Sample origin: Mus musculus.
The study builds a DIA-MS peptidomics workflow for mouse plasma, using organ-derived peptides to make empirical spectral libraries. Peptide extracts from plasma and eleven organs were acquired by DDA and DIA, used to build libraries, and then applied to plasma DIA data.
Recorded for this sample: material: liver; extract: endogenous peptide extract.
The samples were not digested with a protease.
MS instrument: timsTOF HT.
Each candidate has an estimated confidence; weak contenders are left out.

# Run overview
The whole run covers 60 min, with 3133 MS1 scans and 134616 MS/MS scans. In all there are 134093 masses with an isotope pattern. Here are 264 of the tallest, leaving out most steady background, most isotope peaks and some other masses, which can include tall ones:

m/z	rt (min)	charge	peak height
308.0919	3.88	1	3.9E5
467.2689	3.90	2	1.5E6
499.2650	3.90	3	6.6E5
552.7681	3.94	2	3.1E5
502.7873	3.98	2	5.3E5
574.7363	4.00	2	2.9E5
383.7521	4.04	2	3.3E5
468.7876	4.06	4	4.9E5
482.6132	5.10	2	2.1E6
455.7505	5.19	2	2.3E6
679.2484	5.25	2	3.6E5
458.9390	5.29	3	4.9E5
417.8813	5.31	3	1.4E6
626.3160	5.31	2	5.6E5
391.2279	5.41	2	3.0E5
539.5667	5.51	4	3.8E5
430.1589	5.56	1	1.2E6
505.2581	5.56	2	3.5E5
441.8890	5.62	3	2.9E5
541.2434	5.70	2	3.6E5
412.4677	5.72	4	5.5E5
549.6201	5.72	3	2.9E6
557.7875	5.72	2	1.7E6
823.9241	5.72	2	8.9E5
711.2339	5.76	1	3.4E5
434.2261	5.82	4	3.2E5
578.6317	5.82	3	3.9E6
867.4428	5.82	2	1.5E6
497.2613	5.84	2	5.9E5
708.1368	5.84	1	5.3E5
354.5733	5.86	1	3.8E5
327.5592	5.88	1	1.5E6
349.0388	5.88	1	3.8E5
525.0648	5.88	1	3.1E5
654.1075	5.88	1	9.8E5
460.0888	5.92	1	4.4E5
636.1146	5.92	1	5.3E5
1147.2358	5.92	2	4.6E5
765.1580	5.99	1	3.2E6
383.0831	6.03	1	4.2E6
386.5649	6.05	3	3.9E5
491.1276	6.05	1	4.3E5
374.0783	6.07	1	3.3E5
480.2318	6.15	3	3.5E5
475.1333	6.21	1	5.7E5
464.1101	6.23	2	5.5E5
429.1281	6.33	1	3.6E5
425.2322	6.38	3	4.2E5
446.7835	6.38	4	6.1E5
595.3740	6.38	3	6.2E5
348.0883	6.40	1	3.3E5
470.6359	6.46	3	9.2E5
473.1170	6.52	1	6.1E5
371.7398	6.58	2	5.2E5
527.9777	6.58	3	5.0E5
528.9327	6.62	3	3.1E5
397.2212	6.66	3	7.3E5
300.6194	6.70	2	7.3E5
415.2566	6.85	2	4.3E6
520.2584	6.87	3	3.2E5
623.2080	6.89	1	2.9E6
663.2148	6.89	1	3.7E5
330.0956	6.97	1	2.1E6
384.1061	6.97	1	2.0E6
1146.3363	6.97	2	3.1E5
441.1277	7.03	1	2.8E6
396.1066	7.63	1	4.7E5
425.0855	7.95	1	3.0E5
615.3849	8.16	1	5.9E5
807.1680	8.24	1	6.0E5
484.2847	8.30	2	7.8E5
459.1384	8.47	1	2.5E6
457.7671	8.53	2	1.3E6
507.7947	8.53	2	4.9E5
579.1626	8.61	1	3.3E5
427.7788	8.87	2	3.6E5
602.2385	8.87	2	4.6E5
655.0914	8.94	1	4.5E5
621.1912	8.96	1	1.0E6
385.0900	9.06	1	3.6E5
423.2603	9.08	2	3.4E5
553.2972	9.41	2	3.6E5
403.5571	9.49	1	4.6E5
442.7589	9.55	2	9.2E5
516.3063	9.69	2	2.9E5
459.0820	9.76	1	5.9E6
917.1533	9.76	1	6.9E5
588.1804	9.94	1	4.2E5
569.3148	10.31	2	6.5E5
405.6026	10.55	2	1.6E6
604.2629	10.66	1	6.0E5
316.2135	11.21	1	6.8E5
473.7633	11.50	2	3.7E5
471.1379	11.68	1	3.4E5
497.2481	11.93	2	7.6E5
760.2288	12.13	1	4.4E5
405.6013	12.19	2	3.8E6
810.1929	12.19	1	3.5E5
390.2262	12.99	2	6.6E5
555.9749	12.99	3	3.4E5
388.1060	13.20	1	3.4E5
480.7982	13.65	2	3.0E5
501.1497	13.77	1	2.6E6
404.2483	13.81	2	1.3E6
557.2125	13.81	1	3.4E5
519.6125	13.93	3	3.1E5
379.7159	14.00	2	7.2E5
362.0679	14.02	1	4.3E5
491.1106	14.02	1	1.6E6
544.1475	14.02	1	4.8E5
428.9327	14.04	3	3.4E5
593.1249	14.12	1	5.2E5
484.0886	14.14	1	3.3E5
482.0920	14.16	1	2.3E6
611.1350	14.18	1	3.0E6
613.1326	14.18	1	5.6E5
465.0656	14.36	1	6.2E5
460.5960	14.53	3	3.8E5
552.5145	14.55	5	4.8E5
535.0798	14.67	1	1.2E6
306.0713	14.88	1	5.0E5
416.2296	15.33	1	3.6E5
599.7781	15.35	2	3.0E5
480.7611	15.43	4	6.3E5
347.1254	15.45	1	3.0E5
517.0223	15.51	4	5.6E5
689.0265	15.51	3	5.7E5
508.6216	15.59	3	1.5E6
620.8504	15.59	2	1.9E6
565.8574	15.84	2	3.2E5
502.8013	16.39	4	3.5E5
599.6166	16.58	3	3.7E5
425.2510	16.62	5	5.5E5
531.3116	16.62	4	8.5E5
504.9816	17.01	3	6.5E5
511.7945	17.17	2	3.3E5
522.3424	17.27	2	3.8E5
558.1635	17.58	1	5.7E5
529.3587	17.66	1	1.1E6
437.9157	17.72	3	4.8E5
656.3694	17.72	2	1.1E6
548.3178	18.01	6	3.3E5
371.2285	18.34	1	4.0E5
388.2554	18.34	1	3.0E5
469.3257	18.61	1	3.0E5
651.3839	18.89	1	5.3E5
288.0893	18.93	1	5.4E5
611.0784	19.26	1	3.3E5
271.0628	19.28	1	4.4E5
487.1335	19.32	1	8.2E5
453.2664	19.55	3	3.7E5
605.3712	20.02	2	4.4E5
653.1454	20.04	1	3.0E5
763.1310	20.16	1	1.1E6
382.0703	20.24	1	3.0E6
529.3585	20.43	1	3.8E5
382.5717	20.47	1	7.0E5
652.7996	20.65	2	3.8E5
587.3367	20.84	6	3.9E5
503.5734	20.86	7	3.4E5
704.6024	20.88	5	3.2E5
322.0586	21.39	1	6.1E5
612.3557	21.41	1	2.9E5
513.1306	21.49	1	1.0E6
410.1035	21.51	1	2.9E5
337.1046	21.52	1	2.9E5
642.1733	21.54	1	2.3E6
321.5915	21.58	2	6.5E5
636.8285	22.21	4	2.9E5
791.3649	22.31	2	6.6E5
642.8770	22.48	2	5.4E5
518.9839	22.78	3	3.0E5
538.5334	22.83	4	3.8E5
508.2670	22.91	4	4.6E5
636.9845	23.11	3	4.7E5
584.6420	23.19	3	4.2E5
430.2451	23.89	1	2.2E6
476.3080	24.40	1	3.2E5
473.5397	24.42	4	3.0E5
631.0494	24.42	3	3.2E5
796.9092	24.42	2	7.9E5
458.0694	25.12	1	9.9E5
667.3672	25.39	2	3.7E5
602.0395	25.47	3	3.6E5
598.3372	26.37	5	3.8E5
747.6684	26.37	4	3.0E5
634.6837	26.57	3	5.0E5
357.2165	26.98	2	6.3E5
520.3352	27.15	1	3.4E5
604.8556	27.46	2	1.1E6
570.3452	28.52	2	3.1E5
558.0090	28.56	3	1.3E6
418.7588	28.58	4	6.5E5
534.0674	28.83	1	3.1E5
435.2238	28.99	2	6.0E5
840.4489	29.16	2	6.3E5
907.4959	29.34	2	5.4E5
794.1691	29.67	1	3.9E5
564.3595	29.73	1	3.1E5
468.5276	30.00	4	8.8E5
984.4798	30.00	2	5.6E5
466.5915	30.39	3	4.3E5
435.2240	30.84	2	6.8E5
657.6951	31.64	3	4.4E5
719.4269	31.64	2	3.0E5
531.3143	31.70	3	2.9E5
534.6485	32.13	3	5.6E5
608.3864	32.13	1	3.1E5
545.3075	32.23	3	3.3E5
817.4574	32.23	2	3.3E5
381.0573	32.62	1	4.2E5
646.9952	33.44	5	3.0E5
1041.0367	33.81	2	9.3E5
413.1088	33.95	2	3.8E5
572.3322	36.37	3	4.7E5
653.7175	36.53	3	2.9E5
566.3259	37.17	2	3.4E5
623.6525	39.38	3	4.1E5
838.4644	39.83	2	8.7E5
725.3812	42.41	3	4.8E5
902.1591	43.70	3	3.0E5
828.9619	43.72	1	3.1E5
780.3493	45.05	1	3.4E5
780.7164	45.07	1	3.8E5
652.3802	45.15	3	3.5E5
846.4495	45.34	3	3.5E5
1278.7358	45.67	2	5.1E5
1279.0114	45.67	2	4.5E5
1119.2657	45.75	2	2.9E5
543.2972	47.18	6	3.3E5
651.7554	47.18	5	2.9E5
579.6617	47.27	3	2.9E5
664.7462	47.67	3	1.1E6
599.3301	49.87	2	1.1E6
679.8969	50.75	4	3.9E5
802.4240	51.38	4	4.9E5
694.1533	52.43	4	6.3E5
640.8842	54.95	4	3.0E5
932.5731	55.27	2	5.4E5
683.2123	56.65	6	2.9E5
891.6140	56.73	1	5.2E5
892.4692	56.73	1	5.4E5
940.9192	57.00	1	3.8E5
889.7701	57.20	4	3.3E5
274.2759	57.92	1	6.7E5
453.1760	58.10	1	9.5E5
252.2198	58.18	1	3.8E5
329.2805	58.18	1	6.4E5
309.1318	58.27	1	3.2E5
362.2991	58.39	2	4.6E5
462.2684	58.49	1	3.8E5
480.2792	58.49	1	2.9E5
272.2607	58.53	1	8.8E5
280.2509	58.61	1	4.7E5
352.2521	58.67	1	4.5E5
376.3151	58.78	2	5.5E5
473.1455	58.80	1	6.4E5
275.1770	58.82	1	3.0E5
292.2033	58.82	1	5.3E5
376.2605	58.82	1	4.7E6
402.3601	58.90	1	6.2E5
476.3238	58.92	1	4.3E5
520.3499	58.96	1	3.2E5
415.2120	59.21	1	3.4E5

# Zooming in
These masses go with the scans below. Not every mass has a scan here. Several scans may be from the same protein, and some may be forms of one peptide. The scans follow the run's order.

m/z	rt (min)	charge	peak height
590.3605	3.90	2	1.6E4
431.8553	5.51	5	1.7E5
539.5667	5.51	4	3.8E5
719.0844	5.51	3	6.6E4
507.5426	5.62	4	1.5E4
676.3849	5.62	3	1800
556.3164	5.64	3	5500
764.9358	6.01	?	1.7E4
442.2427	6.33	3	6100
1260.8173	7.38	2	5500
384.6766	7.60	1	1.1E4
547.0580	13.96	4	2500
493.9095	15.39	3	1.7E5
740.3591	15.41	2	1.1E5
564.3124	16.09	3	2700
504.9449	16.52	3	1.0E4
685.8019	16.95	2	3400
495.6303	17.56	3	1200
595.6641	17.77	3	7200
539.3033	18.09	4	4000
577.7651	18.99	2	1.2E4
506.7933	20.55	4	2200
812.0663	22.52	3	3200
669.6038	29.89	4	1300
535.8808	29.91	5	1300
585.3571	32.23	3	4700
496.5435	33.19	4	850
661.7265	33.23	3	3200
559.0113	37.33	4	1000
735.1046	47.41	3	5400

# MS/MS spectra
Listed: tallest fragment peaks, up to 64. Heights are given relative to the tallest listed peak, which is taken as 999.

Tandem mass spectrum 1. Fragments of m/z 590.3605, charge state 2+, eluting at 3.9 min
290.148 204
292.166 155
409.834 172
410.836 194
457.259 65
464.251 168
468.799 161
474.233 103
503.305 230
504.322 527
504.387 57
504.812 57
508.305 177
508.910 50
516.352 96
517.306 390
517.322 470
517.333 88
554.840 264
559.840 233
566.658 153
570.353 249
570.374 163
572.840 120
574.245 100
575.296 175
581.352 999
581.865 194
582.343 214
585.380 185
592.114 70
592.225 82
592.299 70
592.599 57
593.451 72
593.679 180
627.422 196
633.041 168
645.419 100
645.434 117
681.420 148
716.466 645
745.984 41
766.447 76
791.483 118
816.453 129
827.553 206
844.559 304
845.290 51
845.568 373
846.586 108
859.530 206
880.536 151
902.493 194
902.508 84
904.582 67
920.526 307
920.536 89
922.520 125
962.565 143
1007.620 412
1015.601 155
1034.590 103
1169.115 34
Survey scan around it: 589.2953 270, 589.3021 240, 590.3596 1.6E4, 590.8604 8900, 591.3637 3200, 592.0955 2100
Peak labels: y4 (517.333), y5 +K (645.434), y6 +A (716.466), y7 +K (844.559), y8 +Y (1007.620), y8++ (504.322), y9++ +T (554.840), b4 (464.251), b7 +AKK (791.483), b8 +E (920.526), b9++ +I (517.306), y5-H2O (627.422), b8-H2O (902.508), b9-H2O (1015.601), b9-H2O++ (508.305), p-H2O++ (581.352), int. YK (292.166)
Best hit: ATYKAKKEIK
ID confidence: secure
Alternative assignments: none in contention
Source protein: Growth arrest-specific protein 2 (Gas2, P11862)

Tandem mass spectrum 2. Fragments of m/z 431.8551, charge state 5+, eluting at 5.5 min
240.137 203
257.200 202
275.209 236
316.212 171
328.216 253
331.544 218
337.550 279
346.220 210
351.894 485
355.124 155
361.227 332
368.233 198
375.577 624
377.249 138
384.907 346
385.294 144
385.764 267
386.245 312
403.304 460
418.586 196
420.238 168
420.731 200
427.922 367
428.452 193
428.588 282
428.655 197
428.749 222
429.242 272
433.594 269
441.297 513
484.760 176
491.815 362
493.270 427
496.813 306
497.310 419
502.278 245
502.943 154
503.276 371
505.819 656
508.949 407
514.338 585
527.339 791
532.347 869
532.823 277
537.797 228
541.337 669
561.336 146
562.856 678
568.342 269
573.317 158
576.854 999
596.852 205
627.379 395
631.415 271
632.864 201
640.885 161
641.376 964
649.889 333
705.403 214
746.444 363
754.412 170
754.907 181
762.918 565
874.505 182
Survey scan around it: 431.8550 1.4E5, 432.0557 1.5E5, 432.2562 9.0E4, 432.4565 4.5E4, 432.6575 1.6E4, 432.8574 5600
Peak labels: y2 +KK (275.209), y3 +K (403.304), y4 +E (532.347), y5 +V (631.415), y5++ (316.212), y6 +D (746.444), y7 +Q (874.505), y8++ +E (502.278), y9++ +A (537.797), y10++ +A (573.317), b7++ (377.249), b8++ +K (441.297), b9++ +E (505.819), b9+++ (337.550), b10++ +A (541.337), b10+++ (361.227), b11++ +A (576.854), b11+++ (384.907), b12++ +E (641.376), b12+++ (427.922), b13++ +Q (705.403), b14++ +D (762.918), b14+++ (508.949), y2-H2O (257.200), y3-H2O (385.294), y4-H2O (514.338), y7-H2O++ (428.749), y7-NH3++ (429.242), y8-H2O++ (493.270), b9-H2O++ (496.813), b9-NH3++ (497.310), b10-NH3++ (532.823), b11-NH3++ (568.342), b12-NH3++ (632.864), b14-NH3++ (754.412), p-NH3^5 (428.452), int. EKK-H2O (368.233), int. EKK (386.245), p-NH3^5 isotope (428.655), b14-NH3++ isotope (754.907)
Best hit: GIRAKRAKEAAEQDVEKKK
ID confidence: secure
Alternative assignments: none in contention
Source protein: Large ribosomal subunit protein eL13 (Rpl13, P47963)

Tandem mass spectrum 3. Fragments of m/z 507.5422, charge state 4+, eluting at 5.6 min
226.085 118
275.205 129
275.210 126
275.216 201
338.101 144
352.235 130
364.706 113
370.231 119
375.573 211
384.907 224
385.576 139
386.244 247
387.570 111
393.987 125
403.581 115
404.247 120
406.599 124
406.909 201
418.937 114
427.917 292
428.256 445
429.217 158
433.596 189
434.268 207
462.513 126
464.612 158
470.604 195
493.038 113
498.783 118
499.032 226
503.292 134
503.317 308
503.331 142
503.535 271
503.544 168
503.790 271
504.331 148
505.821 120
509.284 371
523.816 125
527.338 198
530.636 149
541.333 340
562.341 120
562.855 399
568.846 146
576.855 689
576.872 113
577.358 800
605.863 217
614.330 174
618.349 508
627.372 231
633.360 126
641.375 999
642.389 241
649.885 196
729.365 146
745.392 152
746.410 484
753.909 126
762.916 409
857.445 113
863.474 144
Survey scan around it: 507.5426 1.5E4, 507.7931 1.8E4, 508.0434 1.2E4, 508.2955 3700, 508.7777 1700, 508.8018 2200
Against scan 2, this peptide measures about 128.10 Da lighter. The peaks in common include that scan's b9++, b10++, b11++, b11+++, b12++, b12+++, b14++ and y2. Shifted by that mass: scan 2's y4 to 404.247 (y3 here), y5 to 503.317 (y4 here), y6 to 618.349 (y5 here), y7 to 746.410 (y6 here).
Peak labels: y2 +KK (275.210), y3 +E (404.247), y4 +V (503.317), y5 +D (618.349), y6 +Q (746.410), b9++ (505.821), b10++ +A (541.333), b11++ +A (576.855), b11+++ (384.907), b12++ +E (641.375), b12+++ (427.917), b13+++ +Q (470.604), b14++ +D (762.916), y3-H2O (386.244), y6-NH3 (729.365), y6-H2O++ (364.706), y7-H2O (857.445), y7-H2O++ (429.217), b14-H2O++ (753.909), p-NH3++++ (503.292), b11++ isotope (577.358)
Best hit: GIRAKRAKEAAEQDVEKK
ID confidence: probable
Alternative assignments: none in contention
Source protein: Large ribosomal subunit protein eL13 (Rpl13, P47963)

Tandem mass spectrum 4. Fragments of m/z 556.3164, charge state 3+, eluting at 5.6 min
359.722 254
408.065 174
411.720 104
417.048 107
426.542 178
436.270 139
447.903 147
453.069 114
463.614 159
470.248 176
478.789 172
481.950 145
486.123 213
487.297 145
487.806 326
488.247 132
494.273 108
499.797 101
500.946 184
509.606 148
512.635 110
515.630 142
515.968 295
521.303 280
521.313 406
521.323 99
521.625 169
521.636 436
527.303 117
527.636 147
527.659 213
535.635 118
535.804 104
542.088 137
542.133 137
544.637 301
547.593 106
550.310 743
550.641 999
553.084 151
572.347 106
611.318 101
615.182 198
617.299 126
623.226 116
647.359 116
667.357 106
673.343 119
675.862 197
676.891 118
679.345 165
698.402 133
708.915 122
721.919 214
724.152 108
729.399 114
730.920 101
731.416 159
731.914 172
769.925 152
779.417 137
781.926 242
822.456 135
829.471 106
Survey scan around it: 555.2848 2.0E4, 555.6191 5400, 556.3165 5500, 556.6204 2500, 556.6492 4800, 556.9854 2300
Peak labels: y8++ (411.720), y14++ (769.925), b5 (647.359), b8++ +VVK (487.297), b13++ (730.920), b6-NH3 (729.399), b8-NH3++ (478.789), b9-NH3++ (535.804), b13-H2O++ (721.919), p-H2O+++ (550.310), p-NH3+++ (550.641), b13++ isotope (731.416), b13++ 2nd isotope (731.914)
Best hit: QSFRKVVKNTSGKTS
ID confidence: probable
Alternative assignments: none in contention
Source protein: Rho-associated protein kinase 1 (Rock1, P70335)

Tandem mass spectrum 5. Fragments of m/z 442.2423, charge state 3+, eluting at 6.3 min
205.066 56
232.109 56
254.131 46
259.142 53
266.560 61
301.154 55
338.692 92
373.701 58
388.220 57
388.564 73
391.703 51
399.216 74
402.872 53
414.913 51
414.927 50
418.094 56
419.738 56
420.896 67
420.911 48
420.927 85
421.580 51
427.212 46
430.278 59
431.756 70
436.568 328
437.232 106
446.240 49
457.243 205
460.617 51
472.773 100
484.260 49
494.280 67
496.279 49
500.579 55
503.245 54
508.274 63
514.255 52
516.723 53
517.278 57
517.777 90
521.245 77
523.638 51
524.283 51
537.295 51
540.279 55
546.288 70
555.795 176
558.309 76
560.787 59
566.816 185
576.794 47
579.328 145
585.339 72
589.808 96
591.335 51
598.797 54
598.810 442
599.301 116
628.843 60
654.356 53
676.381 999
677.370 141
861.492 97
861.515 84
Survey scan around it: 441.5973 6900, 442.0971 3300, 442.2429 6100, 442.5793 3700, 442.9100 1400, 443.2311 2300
Peak labels: y4 (579.328), y5 +P (676.381), y5++ (338.692), y7 +GK (861.492), y10++ +STM[Oxidation] (598.810), b5 (521.245), b7++ +KP (373.701), y9-H2O++ (546.288), y10-CH4SO++ (566.816), y10-H2O++ (589.808), b5-CH4SO (457.243), b6-CH4SO (585.339), p-CH4SO+++ (420.911), p-NH3+++ (436.568)
Best hit: KSTM[Oxidation]GKPQRLY
ID confidence: secure
Alternative assignments: none in contention
Source protein: Large ribosomal subunit protein uL1 (Rpl10a, P53026)

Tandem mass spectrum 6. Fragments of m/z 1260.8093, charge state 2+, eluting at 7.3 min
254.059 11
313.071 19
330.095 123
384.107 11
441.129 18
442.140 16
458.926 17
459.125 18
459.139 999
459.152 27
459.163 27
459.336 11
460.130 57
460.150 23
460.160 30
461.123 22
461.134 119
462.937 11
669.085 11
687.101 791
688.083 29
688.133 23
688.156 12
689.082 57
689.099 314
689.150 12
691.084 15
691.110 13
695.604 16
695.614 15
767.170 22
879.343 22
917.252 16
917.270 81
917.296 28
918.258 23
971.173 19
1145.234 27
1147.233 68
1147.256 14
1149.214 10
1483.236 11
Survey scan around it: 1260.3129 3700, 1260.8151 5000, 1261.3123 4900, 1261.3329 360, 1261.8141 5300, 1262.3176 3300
Peak labels: -
Best hit: unidentified

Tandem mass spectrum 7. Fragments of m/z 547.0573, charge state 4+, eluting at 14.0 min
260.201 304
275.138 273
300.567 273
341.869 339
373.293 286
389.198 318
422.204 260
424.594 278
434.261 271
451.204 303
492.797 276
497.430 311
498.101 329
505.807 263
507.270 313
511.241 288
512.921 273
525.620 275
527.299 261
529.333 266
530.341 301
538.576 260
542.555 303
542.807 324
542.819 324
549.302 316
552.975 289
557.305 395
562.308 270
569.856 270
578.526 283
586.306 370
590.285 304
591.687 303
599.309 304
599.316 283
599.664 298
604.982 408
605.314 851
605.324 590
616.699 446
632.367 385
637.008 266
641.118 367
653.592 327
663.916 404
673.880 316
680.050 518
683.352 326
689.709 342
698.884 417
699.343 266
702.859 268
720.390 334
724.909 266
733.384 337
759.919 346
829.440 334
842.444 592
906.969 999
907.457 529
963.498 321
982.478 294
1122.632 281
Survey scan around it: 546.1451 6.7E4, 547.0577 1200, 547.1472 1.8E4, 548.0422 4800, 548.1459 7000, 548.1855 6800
Peak labels: y2 +KL (260.201), y16+++ (552.975), y19+++ +PRK (680.050), b4 (529.333), b13++ (698.884), b16++ +SAE (842.444), b17++ +E (906.969), b17+++ (604.982), b18++ +L (963.498), p-H2O++++ (542.555), p-NH3++++ (542.807), b17+++ isotope (605.314)
Best hit: FPRKPSAPKKGDSSAEELKL
ID confidence: probable
Alternative assignments: none in contention
Source protein: Large ribosomal subunit protein eL13 (Rpl13, P47963)

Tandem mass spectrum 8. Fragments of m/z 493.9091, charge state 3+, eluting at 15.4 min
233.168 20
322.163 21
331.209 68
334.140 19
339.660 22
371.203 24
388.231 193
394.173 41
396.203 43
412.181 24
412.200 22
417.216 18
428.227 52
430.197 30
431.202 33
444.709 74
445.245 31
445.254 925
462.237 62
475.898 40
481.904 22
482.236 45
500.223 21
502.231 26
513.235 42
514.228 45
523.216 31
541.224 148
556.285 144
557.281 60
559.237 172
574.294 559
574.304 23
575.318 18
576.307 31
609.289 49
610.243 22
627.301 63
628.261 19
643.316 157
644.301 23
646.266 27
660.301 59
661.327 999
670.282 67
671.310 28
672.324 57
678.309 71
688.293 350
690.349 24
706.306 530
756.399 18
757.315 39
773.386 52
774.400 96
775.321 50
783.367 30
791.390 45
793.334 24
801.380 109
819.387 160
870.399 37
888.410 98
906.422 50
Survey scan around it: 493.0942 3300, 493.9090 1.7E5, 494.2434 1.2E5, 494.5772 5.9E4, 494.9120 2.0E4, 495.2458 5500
Peak labels: y3 +GVR (331.209), y4 +G (388.231), y5 +G (445.254), y6 +E (574.294), y7 +S (661.327), b4 (430.197), b5 +E (559.237), b6 +F (706.306), b7 +L (819.387), b8 +S (906.422), y4-NH3 (371.203), y5-NH3 (428.227), y6-H2O (556.285), y7-H2O (643.316), y7-NH3 (644.301), y7-H2O++ (322.163), y8-H2O (756.399), b4-H2O (412.181), b5-H2O (541.224), b6-H2O (688.293), b7-H2O (801.380), b8-H2O (888.410), b8-H2O++ (444.709), a6 (678.309), a7 (791.390), int. GEF (334.140), int. KGEF (462.237)
Best hit: EDKGEFLSEGGGVR
ID confidence: secure
Alternative assignments: none in contention
Source protein: Fibrinogen alpha chain (Fga, E9PV24)

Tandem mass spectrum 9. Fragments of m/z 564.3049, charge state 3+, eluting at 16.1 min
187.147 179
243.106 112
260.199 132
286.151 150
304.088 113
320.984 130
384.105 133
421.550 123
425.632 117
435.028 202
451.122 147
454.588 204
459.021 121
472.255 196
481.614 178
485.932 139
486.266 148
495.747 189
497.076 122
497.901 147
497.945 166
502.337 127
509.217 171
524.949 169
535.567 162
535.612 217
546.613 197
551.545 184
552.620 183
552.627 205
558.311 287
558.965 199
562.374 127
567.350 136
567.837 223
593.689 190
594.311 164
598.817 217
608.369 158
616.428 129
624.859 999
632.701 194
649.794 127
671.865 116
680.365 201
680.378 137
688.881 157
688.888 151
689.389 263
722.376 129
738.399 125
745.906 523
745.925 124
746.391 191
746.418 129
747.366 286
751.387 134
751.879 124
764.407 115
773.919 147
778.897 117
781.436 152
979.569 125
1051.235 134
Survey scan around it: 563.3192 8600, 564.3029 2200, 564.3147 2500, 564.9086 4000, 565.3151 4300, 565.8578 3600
Peak labels: y2 +LK (260.199), y4 +NK (502.337), y9++ (567.350), y10++ +D (624.859), y11++ +Q (688.888), y12++ +N (745.906), y13++ +A (781.436), y11-NH3++ (680.378)
Best hit: EANQDFTNRINKLK
ID confidence: secure
Alternative assignments: none in contention
Source protein: Fibrinogen alpha chain (Fga, E9PV24)

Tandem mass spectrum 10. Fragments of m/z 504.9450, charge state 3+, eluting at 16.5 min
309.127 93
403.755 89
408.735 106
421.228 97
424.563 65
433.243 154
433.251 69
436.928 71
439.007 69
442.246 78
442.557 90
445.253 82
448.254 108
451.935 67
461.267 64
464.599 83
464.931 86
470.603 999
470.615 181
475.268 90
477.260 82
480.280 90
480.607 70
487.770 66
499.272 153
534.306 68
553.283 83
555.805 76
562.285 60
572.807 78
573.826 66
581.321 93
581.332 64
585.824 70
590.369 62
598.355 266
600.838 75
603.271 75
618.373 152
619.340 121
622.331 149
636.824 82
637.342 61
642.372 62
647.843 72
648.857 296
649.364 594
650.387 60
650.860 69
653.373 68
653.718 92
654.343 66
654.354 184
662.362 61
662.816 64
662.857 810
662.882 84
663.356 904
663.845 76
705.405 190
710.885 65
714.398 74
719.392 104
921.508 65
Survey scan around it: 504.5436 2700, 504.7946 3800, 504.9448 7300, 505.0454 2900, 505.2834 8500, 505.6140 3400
Peak labels: y7++ (403.755), y8 +D (921.508), y8++ (461.267), y11++ +KFT (649.364), y11+++ (433.243), b10++ (581.321), b11++ +Y (662.857), b12++ +L (719.392), b10-NH3++ (572.807), b11-NH3++ (654.343), b12-NH3++ (710.885), p-NH3+++ (499.272), b11++ isotope (663.356)
Best hit: SQKFTDKRIGYLG
ID confidence: secure
Alternative assignments: none in contention
Source protein: AP-1 complex subunit gamma-1 (Ap1g1, P22892)

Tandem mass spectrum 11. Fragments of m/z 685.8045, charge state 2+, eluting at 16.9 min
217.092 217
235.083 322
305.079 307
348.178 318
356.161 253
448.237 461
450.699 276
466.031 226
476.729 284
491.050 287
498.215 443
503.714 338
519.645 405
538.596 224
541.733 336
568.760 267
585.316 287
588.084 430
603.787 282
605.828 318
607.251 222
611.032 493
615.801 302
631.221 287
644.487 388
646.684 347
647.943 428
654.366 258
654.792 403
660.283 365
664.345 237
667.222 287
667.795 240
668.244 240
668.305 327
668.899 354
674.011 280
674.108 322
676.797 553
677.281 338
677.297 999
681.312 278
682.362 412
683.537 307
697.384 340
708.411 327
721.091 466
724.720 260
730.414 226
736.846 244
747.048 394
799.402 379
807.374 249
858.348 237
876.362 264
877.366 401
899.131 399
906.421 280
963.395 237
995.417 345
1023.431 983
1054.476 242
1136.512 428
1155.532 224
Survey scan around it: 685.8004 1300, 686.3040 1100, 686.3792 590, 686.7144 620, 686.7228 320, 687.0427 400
Peak labels: y3 +LSE (348.178), y6 +GEF (681.312), b8 (876.362), b9 +F (1023.431), b10 +L (1136.512), b10++ (568.760), y8-H2O (906.421), b8-H2O (858.348), p-H2O++ (676.797)
Best hit: TDTEDKGEFLSE
ID confidence: probable
Alternative assignments: none in contention
Source protein: Fibrinogen alpha chain (Fga, E9PV24)

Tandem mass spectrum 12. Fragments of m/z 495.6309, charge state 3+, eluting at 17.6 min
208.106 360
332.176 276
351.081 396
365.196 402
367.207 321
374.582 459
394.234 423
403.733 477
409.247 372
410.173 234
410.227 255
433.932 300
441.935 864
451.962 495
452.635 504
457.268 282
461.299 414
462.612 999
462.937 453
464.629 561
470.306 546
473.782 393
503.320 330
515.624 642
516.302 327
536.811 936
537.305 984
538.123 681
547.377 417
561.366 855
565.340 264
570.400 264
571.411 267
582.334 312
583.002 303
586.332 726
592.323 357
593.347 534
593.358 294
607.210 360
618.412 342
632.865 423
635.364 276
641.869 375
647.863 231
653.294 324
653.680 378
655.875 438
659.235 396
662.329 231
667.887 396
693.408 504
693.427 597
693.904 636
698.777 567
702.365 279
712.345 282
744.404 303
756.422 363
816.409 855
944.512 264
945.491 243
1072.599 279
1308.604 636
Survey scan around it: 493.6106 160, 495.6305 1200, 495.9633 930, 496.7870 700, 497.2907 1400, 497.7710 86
Peak labels: y5 (702.365), y6 +N (816.409), y7 +K (944.512), y8 +K (1072.599), y8++ (536.811), y9++ +L (593.347), y11++ +SL (693.408), b11++ (655.875), y11++ isotope (693.904)
Best hit: VSLLKKNWQNVR
ID confidence: probable
Alternative assignments: none in contention
Source protein: Large ribosomal subunit protein uL1 (Rpl10a, P53026)

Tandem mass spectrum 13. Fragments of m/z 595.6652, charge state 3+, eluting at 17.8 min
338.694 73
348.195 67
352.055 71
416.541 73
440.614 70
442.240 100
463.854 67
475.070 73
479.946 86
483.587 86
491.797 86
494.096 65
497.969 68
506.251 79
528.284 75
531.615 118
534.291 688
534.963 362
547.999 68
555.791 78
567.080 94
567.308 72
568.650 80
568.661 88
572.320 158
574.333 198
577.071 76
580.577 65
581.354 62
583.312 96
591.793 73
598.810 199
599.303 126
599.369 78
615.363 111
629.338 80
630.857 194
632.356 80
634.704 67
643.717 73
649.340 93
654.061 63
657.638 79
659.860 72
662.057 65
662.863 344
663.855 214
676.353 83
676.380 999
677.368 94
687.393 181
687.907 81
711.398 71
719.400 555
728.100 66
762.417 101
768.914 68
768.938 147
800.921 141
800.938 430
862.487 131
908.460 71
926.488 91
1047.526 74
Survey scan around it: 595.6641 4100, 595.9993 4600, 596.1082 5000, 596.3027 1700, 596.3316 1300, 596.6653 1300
Relative to scan 5, the neutral mass is about 460.27 Da heavier. The peaks in common include scan 5's y5, y5++ and y10++.
Peak labels: y5 (676.380), y5++ (338.694), y10++ (598.810), y11++ +K (662.863), y12++ +I (719.400), y13++ +Y (800.938), y13+++ (534.291), b3 +ALY (348.195), y11-CH4SO++ (630.857), y13-CH4SO++ (768.938), p-CH4SO+++ (574.333)
Best hit: ALYIKSTM[Oxidation]GKPQRLY
ID confidence: probable
Alternative assignments: none in contention
Source protein: Large ribosomal subunit protein uL1 (Rpl10a, P53026)

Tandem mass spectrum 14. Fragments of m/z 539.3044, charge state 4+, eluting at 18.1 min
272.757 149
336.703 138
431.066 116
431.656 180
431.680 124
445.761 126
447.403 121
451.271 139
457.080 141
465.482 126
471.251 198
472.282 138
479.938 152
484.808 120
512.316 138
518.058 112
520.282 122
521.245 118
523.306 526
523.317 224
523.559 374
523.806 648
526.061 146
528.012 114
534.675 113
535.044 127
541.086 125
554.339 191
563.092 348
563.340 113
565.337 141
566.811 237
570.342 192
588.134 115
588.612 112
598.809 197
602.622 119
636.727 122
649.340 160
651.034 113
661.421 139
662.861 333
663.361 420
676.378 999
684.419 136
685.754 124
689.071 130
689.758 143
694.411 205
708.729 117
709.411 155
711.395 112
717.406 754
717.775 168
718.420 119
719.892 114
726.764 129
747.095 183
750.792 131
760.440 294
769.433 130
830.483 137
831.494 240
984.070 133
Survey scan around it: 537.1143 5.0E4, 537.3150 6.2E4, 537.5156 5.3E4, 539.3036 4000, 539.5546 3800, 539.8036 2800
Relative to scan 13, the neutral mass is about 369.21 Da heavier. The peaks in common include that scan's y5, y10++ and y11++. Shifted by that mass: that scan's b3 to 717.406 (b6 here).
Peak labels: y3 +RLY (451.271), y5 +PQ (676.378), y10++ (598.809), y11++ +K (662.861), y12+++ +I (479.938), b5 (554.339), b6 +Y (717.406), b7 +I (830.483), b9++ +KS (523.306), y10-CH4SO++ (566.811), p-NH3++++ (535.044), b9++ isotope (523.806), y11++ isotope (663.361)
Best hit: NVRALYIKSTM[Oxidation]GKPQRLY
ID confidence: probable
Alternative assignments: none in contention
Source protein: Large ribosomal subunit protein uL1 (Rpl10a, P53026)

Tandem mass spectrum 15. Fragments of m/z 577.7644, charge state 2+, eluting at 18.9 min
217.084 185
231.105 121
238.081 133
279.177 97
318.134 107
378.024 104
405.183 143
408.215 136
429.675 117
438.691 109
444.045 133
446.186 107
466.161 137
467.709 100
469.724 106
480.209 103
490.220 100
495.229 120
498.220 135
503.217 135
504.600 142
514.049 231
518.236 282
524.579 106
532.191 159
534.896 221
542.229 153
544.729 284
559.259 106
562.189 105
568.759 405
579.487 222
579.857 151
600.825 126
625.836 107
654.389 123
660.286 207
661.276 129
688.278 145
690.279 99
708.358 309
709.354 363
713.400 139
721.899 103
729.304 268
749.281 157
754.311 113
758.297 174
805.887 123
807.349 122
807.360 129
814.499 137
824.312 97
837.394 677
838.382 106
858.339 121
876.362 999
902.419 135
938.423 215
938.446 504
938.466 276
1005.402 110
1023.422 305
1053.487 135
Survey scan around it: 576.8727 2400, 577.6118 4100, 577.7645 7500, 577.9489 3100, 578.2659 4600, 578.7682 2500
Peak labels: y3 +EFL (408.215), y6 +DKG (708.358), y7 +E (837.394), y8 +T (938.446), y8++ (469.724), y9 +D (1053.487), b2 +TD (217.084), b3 +T (318.134), b5 +ED (562.189), b8 +KGE (876.362), b8++ (438.691), b9 +F (1023.422), y9-H2O++ (518.236), b7-H2O (729.304), b8-H2O (858.339), b8-H2O++ (429.675), b9-H2O (1005.402), b9-H2O++ (503.217), p-H2O++ (568.759)
Best hit: TDTEDKGEFL
ID confidence: secure
Alternative assignments: none in contention
Source protein: Fibrinogen alpha chain (Fga, E9PV24)

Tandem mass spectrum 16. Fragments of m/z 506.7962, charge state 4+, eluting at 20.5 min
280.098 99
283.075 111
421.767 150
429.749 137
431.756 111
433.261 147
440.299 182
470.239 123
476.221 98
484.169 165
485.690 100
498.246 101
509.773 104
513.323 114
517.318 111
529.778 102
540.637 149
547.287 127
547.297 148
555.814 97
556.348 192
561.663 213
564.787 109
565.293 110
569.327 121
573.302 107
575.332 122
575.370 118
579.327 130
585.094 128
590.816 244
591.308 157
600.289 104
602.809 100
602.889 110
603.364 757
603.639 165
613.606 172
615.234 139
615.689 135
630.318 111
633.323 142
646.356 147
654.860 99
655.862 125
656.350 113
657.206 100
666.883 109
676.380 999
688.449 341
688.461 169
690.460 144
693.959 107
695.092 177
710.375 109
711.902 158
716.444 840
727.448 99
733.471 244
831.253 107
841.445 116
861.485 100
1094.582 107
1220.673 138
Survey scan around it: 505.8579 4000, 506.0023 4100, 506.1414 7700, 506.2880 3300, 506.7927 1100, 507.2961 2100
Peak labels: y4 (579.327), y5 +P (676.380), y9++ (547.297), y10++ +S (590.816), y11++ +K (654.860), b4 (440.299), b5 +Y (603.364), b6 +I (716.444), a5 (575.370), a6 (688.449)
Best hit: VRALYIKSTMGKPQRLY
ID confidence: secure
Alternative assignments: none in contention
Source protein: Large ribosomal subunit protein uL1 (Rpl10a, P53026)

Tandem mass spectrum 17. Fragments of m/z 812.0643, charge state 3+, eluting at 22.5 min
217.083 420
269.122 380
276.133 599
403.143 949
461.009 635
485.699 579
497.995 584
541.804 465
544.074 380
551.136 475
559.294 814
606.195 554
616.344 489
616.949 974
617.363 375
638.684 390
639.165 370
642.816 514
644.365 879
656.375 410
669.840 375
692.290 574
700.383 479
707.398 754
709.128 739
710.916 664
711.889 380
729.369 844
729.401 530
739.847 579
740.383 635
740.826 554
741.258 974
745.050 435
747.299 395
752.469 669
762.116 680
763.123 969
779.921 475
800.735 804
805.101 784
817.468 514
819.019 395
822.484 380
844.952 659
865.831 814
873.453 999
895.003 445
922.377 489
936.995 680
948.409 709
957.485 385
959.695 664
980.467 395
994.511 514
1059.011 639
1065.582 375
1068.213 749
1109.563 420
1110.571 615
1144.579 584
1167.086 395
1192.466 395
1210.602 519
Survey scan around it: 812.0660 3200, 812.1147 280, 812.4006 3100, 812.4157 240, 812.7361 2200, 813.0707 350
Peak labels: y6 (656.375), y11++ (541.804), y15++ (779.921), y18++ +KGE (936.995), y19++ +D (994.511), y21++ +TE (1109.563), y22++ +D (1167.086), b2 +TD (217.083), y11-NH3 (1065.582)
Best hit: TDTEDKGEFLSEGGGVRGPRVVE
ID confidence: probable
Alternative assignments: none in contention
Source protein: Fibrinogen alpha chain (Fga, E9PV24)

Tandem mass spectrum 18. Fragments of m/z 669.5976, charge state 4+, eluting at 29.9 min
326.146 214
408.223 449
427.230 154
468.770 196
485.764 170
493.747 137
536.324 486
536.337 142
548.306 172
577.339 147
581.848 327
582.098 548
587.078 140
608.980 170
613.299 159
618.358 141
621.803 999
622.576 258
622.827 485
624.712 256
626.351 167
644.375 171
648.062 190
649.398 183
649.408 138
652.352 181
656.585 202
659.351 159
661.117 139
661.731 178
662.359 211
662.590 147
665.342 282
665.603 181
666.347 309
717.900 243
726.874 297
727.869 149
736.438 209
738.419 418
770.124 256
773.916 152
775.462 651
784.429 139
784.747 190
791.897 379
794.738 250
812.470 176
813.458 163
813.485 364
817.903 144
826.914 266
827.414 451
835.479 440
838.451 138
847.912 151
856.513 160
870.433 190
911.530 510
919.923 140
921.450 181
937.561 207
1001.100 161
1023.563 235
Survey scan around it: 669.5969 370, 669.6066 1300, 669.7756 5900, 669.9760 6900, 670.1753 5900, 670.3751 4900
Peak labels: y3 +NFK (408.223), y4 +K (536.324), y5 +L (649.408), y6 +W (835.479), y7++ +T (468.770), y8 +S (1023.563), y20++++ (622.576), b3 +STH (326.146), b10++ (621.803), b12++ +PL (726.874), b14++ +EA (826.914), b15++ +S (870.433), b20+++ (794.738), b10-NH3++ (613.299), b14-H2O++ (817.903), p-NH3++++ (665.342), y20++++ isotope (622.827), b14++ isotope (827.414)
Best hit: STHNKQRFDQPLEASTWLKNFK
ID confidence: probable
Alternative assignments: none in contention
Source protein: Small ribosomal subunit protein mS29 (Dap3, Q9ER88)

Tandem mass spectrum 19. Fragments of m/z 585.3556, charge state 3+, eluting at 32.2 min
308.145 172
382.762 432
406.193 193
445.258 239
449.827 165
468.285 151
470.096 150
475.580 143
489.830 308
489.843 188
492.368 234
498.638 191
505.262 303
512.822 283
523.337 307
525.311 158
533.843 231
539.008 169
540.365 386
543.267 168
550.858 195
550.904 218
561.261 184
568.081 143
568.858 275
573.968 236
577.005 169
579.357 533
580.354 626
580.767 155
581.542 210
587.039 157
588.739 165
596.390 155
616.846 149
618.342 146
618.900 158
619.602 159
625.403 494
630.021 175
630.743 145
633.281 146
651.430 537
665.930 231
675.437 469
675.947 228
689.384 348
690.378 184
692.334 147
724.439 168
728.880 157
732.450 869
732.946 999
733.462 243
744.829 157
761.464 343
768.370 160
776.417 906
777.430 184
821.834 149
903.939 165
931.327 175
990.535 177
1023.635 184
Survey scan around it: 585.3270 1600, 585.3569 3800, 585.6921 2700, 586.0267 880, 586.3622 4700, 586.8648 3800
Peak labels: y4 (406.193), y5 +V (505.262), y6 +L (618.342), y7 +A (689.384), y8 +S (776.417), y9++ +L (445.258), y10 +T (990.535), b5 (523.337), b6 +K (651.430), b7++ +L (382.762), b9++ +TL (489.830), b11++ +SA (568.858), b12++ +L (625.403), b14++ +VD (732.450), b13-H2O++ (665.930), p-H2O+++ (579.357), b14++ isotope (732.946)
Best hit: LRPGVKLTLSALVDGKS
ID confidence: secure
Alternative assignments: none in contention
Source protein: Non-selective voltage-gated ion channel VDAC2 (Vdac2, Q60930)

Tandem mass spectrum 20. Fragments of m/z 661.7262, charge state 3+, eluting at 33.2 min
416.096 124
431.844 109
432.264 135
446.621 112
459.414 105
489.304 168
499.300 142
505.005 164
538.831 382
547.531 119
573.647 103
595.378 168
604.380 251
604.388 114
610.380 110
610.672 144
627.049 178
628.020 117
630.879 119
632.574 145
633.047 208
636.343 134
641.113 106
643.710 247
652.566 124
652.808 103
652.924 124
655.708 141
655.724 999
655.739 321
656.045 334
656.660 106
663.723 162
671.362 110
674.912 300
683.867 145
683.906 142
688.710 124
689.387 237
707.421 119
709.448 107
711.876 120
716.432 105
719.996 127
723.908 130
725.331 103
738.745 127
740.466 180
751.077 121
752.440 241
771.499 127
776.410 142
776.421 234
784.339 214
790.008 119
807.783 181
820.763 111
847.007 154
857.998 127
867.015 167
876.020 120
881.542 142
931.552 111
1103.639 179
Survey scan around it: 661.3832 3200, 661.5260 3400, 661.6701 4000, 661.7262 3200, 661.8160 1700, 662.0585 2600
Compared with scan 19, the neutral mass is about 229.11 Da heavier. Shared peaks include scan 19's y7 and y8. Shifted by that mass, divided by the ion's charge: scan 19's b5 to 752.440 (b7 here), b9++ to 604.380 (b11++ here), b14++ to 847.007 (b16++ here).
Peak labels: y7 (689.387), y8 +S (776.410), y11 +LTL (1103.639), b4 (499.300), b7 +PGV (752.440), b11++ (604.380), b16++ (847.007), y7-H2O (671.362), b6-NH3 (636.343), b8-NH3++ (432.264), b10-H2O++ (538.831), b11-H2O++ (595.378), b13-NH3++ (674.912), b17-NH3++ (867.015), p-H2O+++ (655.724), p-NH3+++ (656.045)
Best hit: QTLRPGVKLTLSALVDGKS
ID confidence: probable
Alternative assignments: none in contention
Source protein: Non-selective voltage-gated ion channel VDAC2 (Vdac2, Q60930)

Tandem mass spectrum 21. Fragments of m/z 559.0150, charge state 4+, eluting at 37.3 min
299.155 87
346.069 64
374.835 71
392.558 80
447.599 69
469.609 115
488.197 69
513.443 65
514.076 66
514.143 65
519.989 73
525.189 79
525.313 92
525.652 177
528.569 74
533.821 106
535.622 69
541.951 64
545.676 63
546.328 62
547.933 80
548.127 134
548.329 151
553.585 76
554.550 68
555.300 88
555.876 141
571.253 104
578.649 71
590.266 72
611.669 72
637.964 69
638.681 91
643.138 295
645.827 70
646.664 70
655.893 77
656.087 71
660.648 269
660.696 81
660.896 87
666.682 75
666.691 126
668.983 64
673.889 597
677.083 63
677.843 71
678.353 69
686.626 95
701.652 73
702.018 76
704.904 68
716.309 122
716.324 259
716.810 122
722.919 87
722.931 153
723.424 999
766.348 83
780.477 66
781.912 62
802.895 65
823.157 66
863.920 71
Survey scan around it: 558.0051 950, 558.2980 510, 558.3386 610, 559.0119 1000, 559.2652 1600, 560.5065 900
Peak labels: -
Best hit: no confident match

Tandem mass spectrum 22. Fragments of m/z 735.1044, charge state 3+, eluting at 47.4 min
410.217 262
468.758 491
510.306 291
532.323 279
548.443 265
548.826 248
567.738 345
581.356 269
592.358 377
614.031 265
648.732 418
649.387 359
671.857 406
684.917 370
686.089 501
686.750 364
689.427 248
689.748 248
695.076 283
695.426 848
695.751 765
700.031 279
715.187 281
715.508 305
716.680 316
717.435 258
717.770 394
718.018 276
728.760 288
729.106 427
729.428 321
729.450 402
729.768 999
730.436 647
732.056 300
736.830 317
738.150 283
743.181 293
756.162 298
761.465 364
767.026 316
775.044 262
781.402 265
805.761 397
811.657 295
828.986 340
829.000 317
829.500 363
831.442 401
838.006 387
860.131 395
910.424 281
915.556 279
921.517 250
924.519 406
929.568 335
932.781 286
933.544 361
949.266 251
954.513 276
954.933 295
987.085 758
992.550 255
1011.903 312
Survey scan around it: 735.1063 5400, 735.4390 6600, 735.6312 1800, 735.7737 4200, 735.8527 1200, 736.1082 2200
Peak labels: y9 (933.544), b7 (761.465), b9 +PG (915.556), b16-NH3++ (828.986), p-H2O+++ (729.106), p-NH3+++ (729.428)
Best hit: [Gln->pyro-Glu]-QIPRILGPGLNKAGKFPSLLT
ID confidence: uncertain
Alternative assignments: none in contention
Source protein: Large ribosomal subunit protein uL1 (Rpl10a, P53026), if the peptide is right

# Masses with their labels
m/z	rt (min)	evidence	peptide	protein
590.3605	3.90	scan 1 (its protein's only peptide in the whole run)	ATYKAKKEIK	Gas2 (rests on one peptide)
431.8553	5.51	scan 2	GIRAKRAKEAAEQDVEKKK	Rpl13
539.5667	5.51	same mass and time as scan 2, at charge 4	GIRAKRAKEAAEQDVEKKK	Rpl13
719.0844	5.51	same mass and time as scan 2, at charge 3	GIRAKRAKEAAEQDVEKKK	Rpl13
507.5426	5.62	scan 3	GIRAKRAKEAAEQDVEKK	Rpl13
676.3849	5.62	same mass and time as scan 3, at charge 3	GIRAKRAKEAAEQDVEKK	Rpl13
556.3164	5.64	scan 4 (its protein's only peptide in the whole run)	QSFRKVVKNTSGKTS	Rock1 (rests on one peptide)
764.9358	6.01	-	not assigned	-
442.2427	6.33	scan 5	KSTM[Oxidation]GKPQRLY	Rpl10a
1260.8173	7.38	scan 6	not assigned	-
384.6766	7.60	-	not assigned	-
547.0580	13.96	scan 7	FPRKPSAPKKGDSSAEELKL	Rpl13
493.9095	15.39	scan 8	EDKGEFLSEGGGVR	Fga
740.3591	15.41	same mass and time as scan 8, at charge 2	EDKGEFLSEGGGVR	Fga
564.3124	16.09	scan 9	EANQDFTNRINKLK	Fga
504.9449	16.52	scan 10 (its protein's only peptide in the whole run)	SQKFTDKRIGYLG	Ap1g1 (rests on one peptide)
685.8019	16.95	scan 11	TDTEDKGEFLSE	Fga
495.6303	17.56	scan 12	VSLLKKNWQNVR	Rpl10a
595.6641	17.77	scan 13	ALYIKSTM[Oxidation]GKPQRLY	Rpl10a
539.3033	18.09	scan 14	NVRALYIKSTM[Oxidation]GKPQRLY	Rpl10a
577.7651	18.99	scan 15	TDTEDKGEFL	Fga
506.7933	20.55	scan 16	VRALYIKSTMGKPQRLY	Rpl10a
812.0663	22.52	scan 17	TDTEDKGEFLSEGGGVRGPRVVE	Fga
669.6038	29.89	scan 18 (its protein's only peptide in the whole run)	STHNKQRFDQPLEASTWLKNFK	Dap3 (rests on one peptide)
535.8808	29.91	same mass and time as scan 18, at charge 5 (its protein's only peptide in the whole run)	STHNKQRFDQPLEASTWLKNFK	Dap3 (rests on one peptide)
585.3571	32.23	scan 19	LRPGVKLTLSALVDGKS	Vdac2
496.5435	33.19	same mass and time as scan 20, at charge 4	QTLRPGVKLTLSALVDGKS	Vdac2
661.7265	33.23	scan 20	QTLRPGVKLTLSALVDGKS	Vdac2
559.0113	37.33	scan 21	not assigned	-
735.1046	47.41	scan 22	[Gln->pyro-Glu]-QIPRILGPGLNKAGKFPSLLT (uncertain)	Rpl10a, if the peptide is right

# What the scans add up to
- Scans 2, 3 and 7: 3 peptides of Large ribosomal subunit protein eL13 (Rpl13, P47963). These scans cover residues 127-146 and 193-211 of its 211 residues.
- Scans 5, 12, 13, 14 and 16: 5 peptides of Large ribosomal subunit protein uL1 (Rpl10a, P53026). These scans cover residues 191-217 of its 217 residues. Scan 22 may belong here too.
- Scans 8, 9, 11, 15 and 17: 5 peptides of Fibrinogen alpha chain (Fga, E9PV24). These scans cover residues 20-42 and 77-90 of its 789 residues.
- Scans 19 and 20: 2 peptides of Non-selective voltage-gated ion channel VDAC2 (Vdac2, Q60930). These scans cover residues 261-279 of its 295 residues.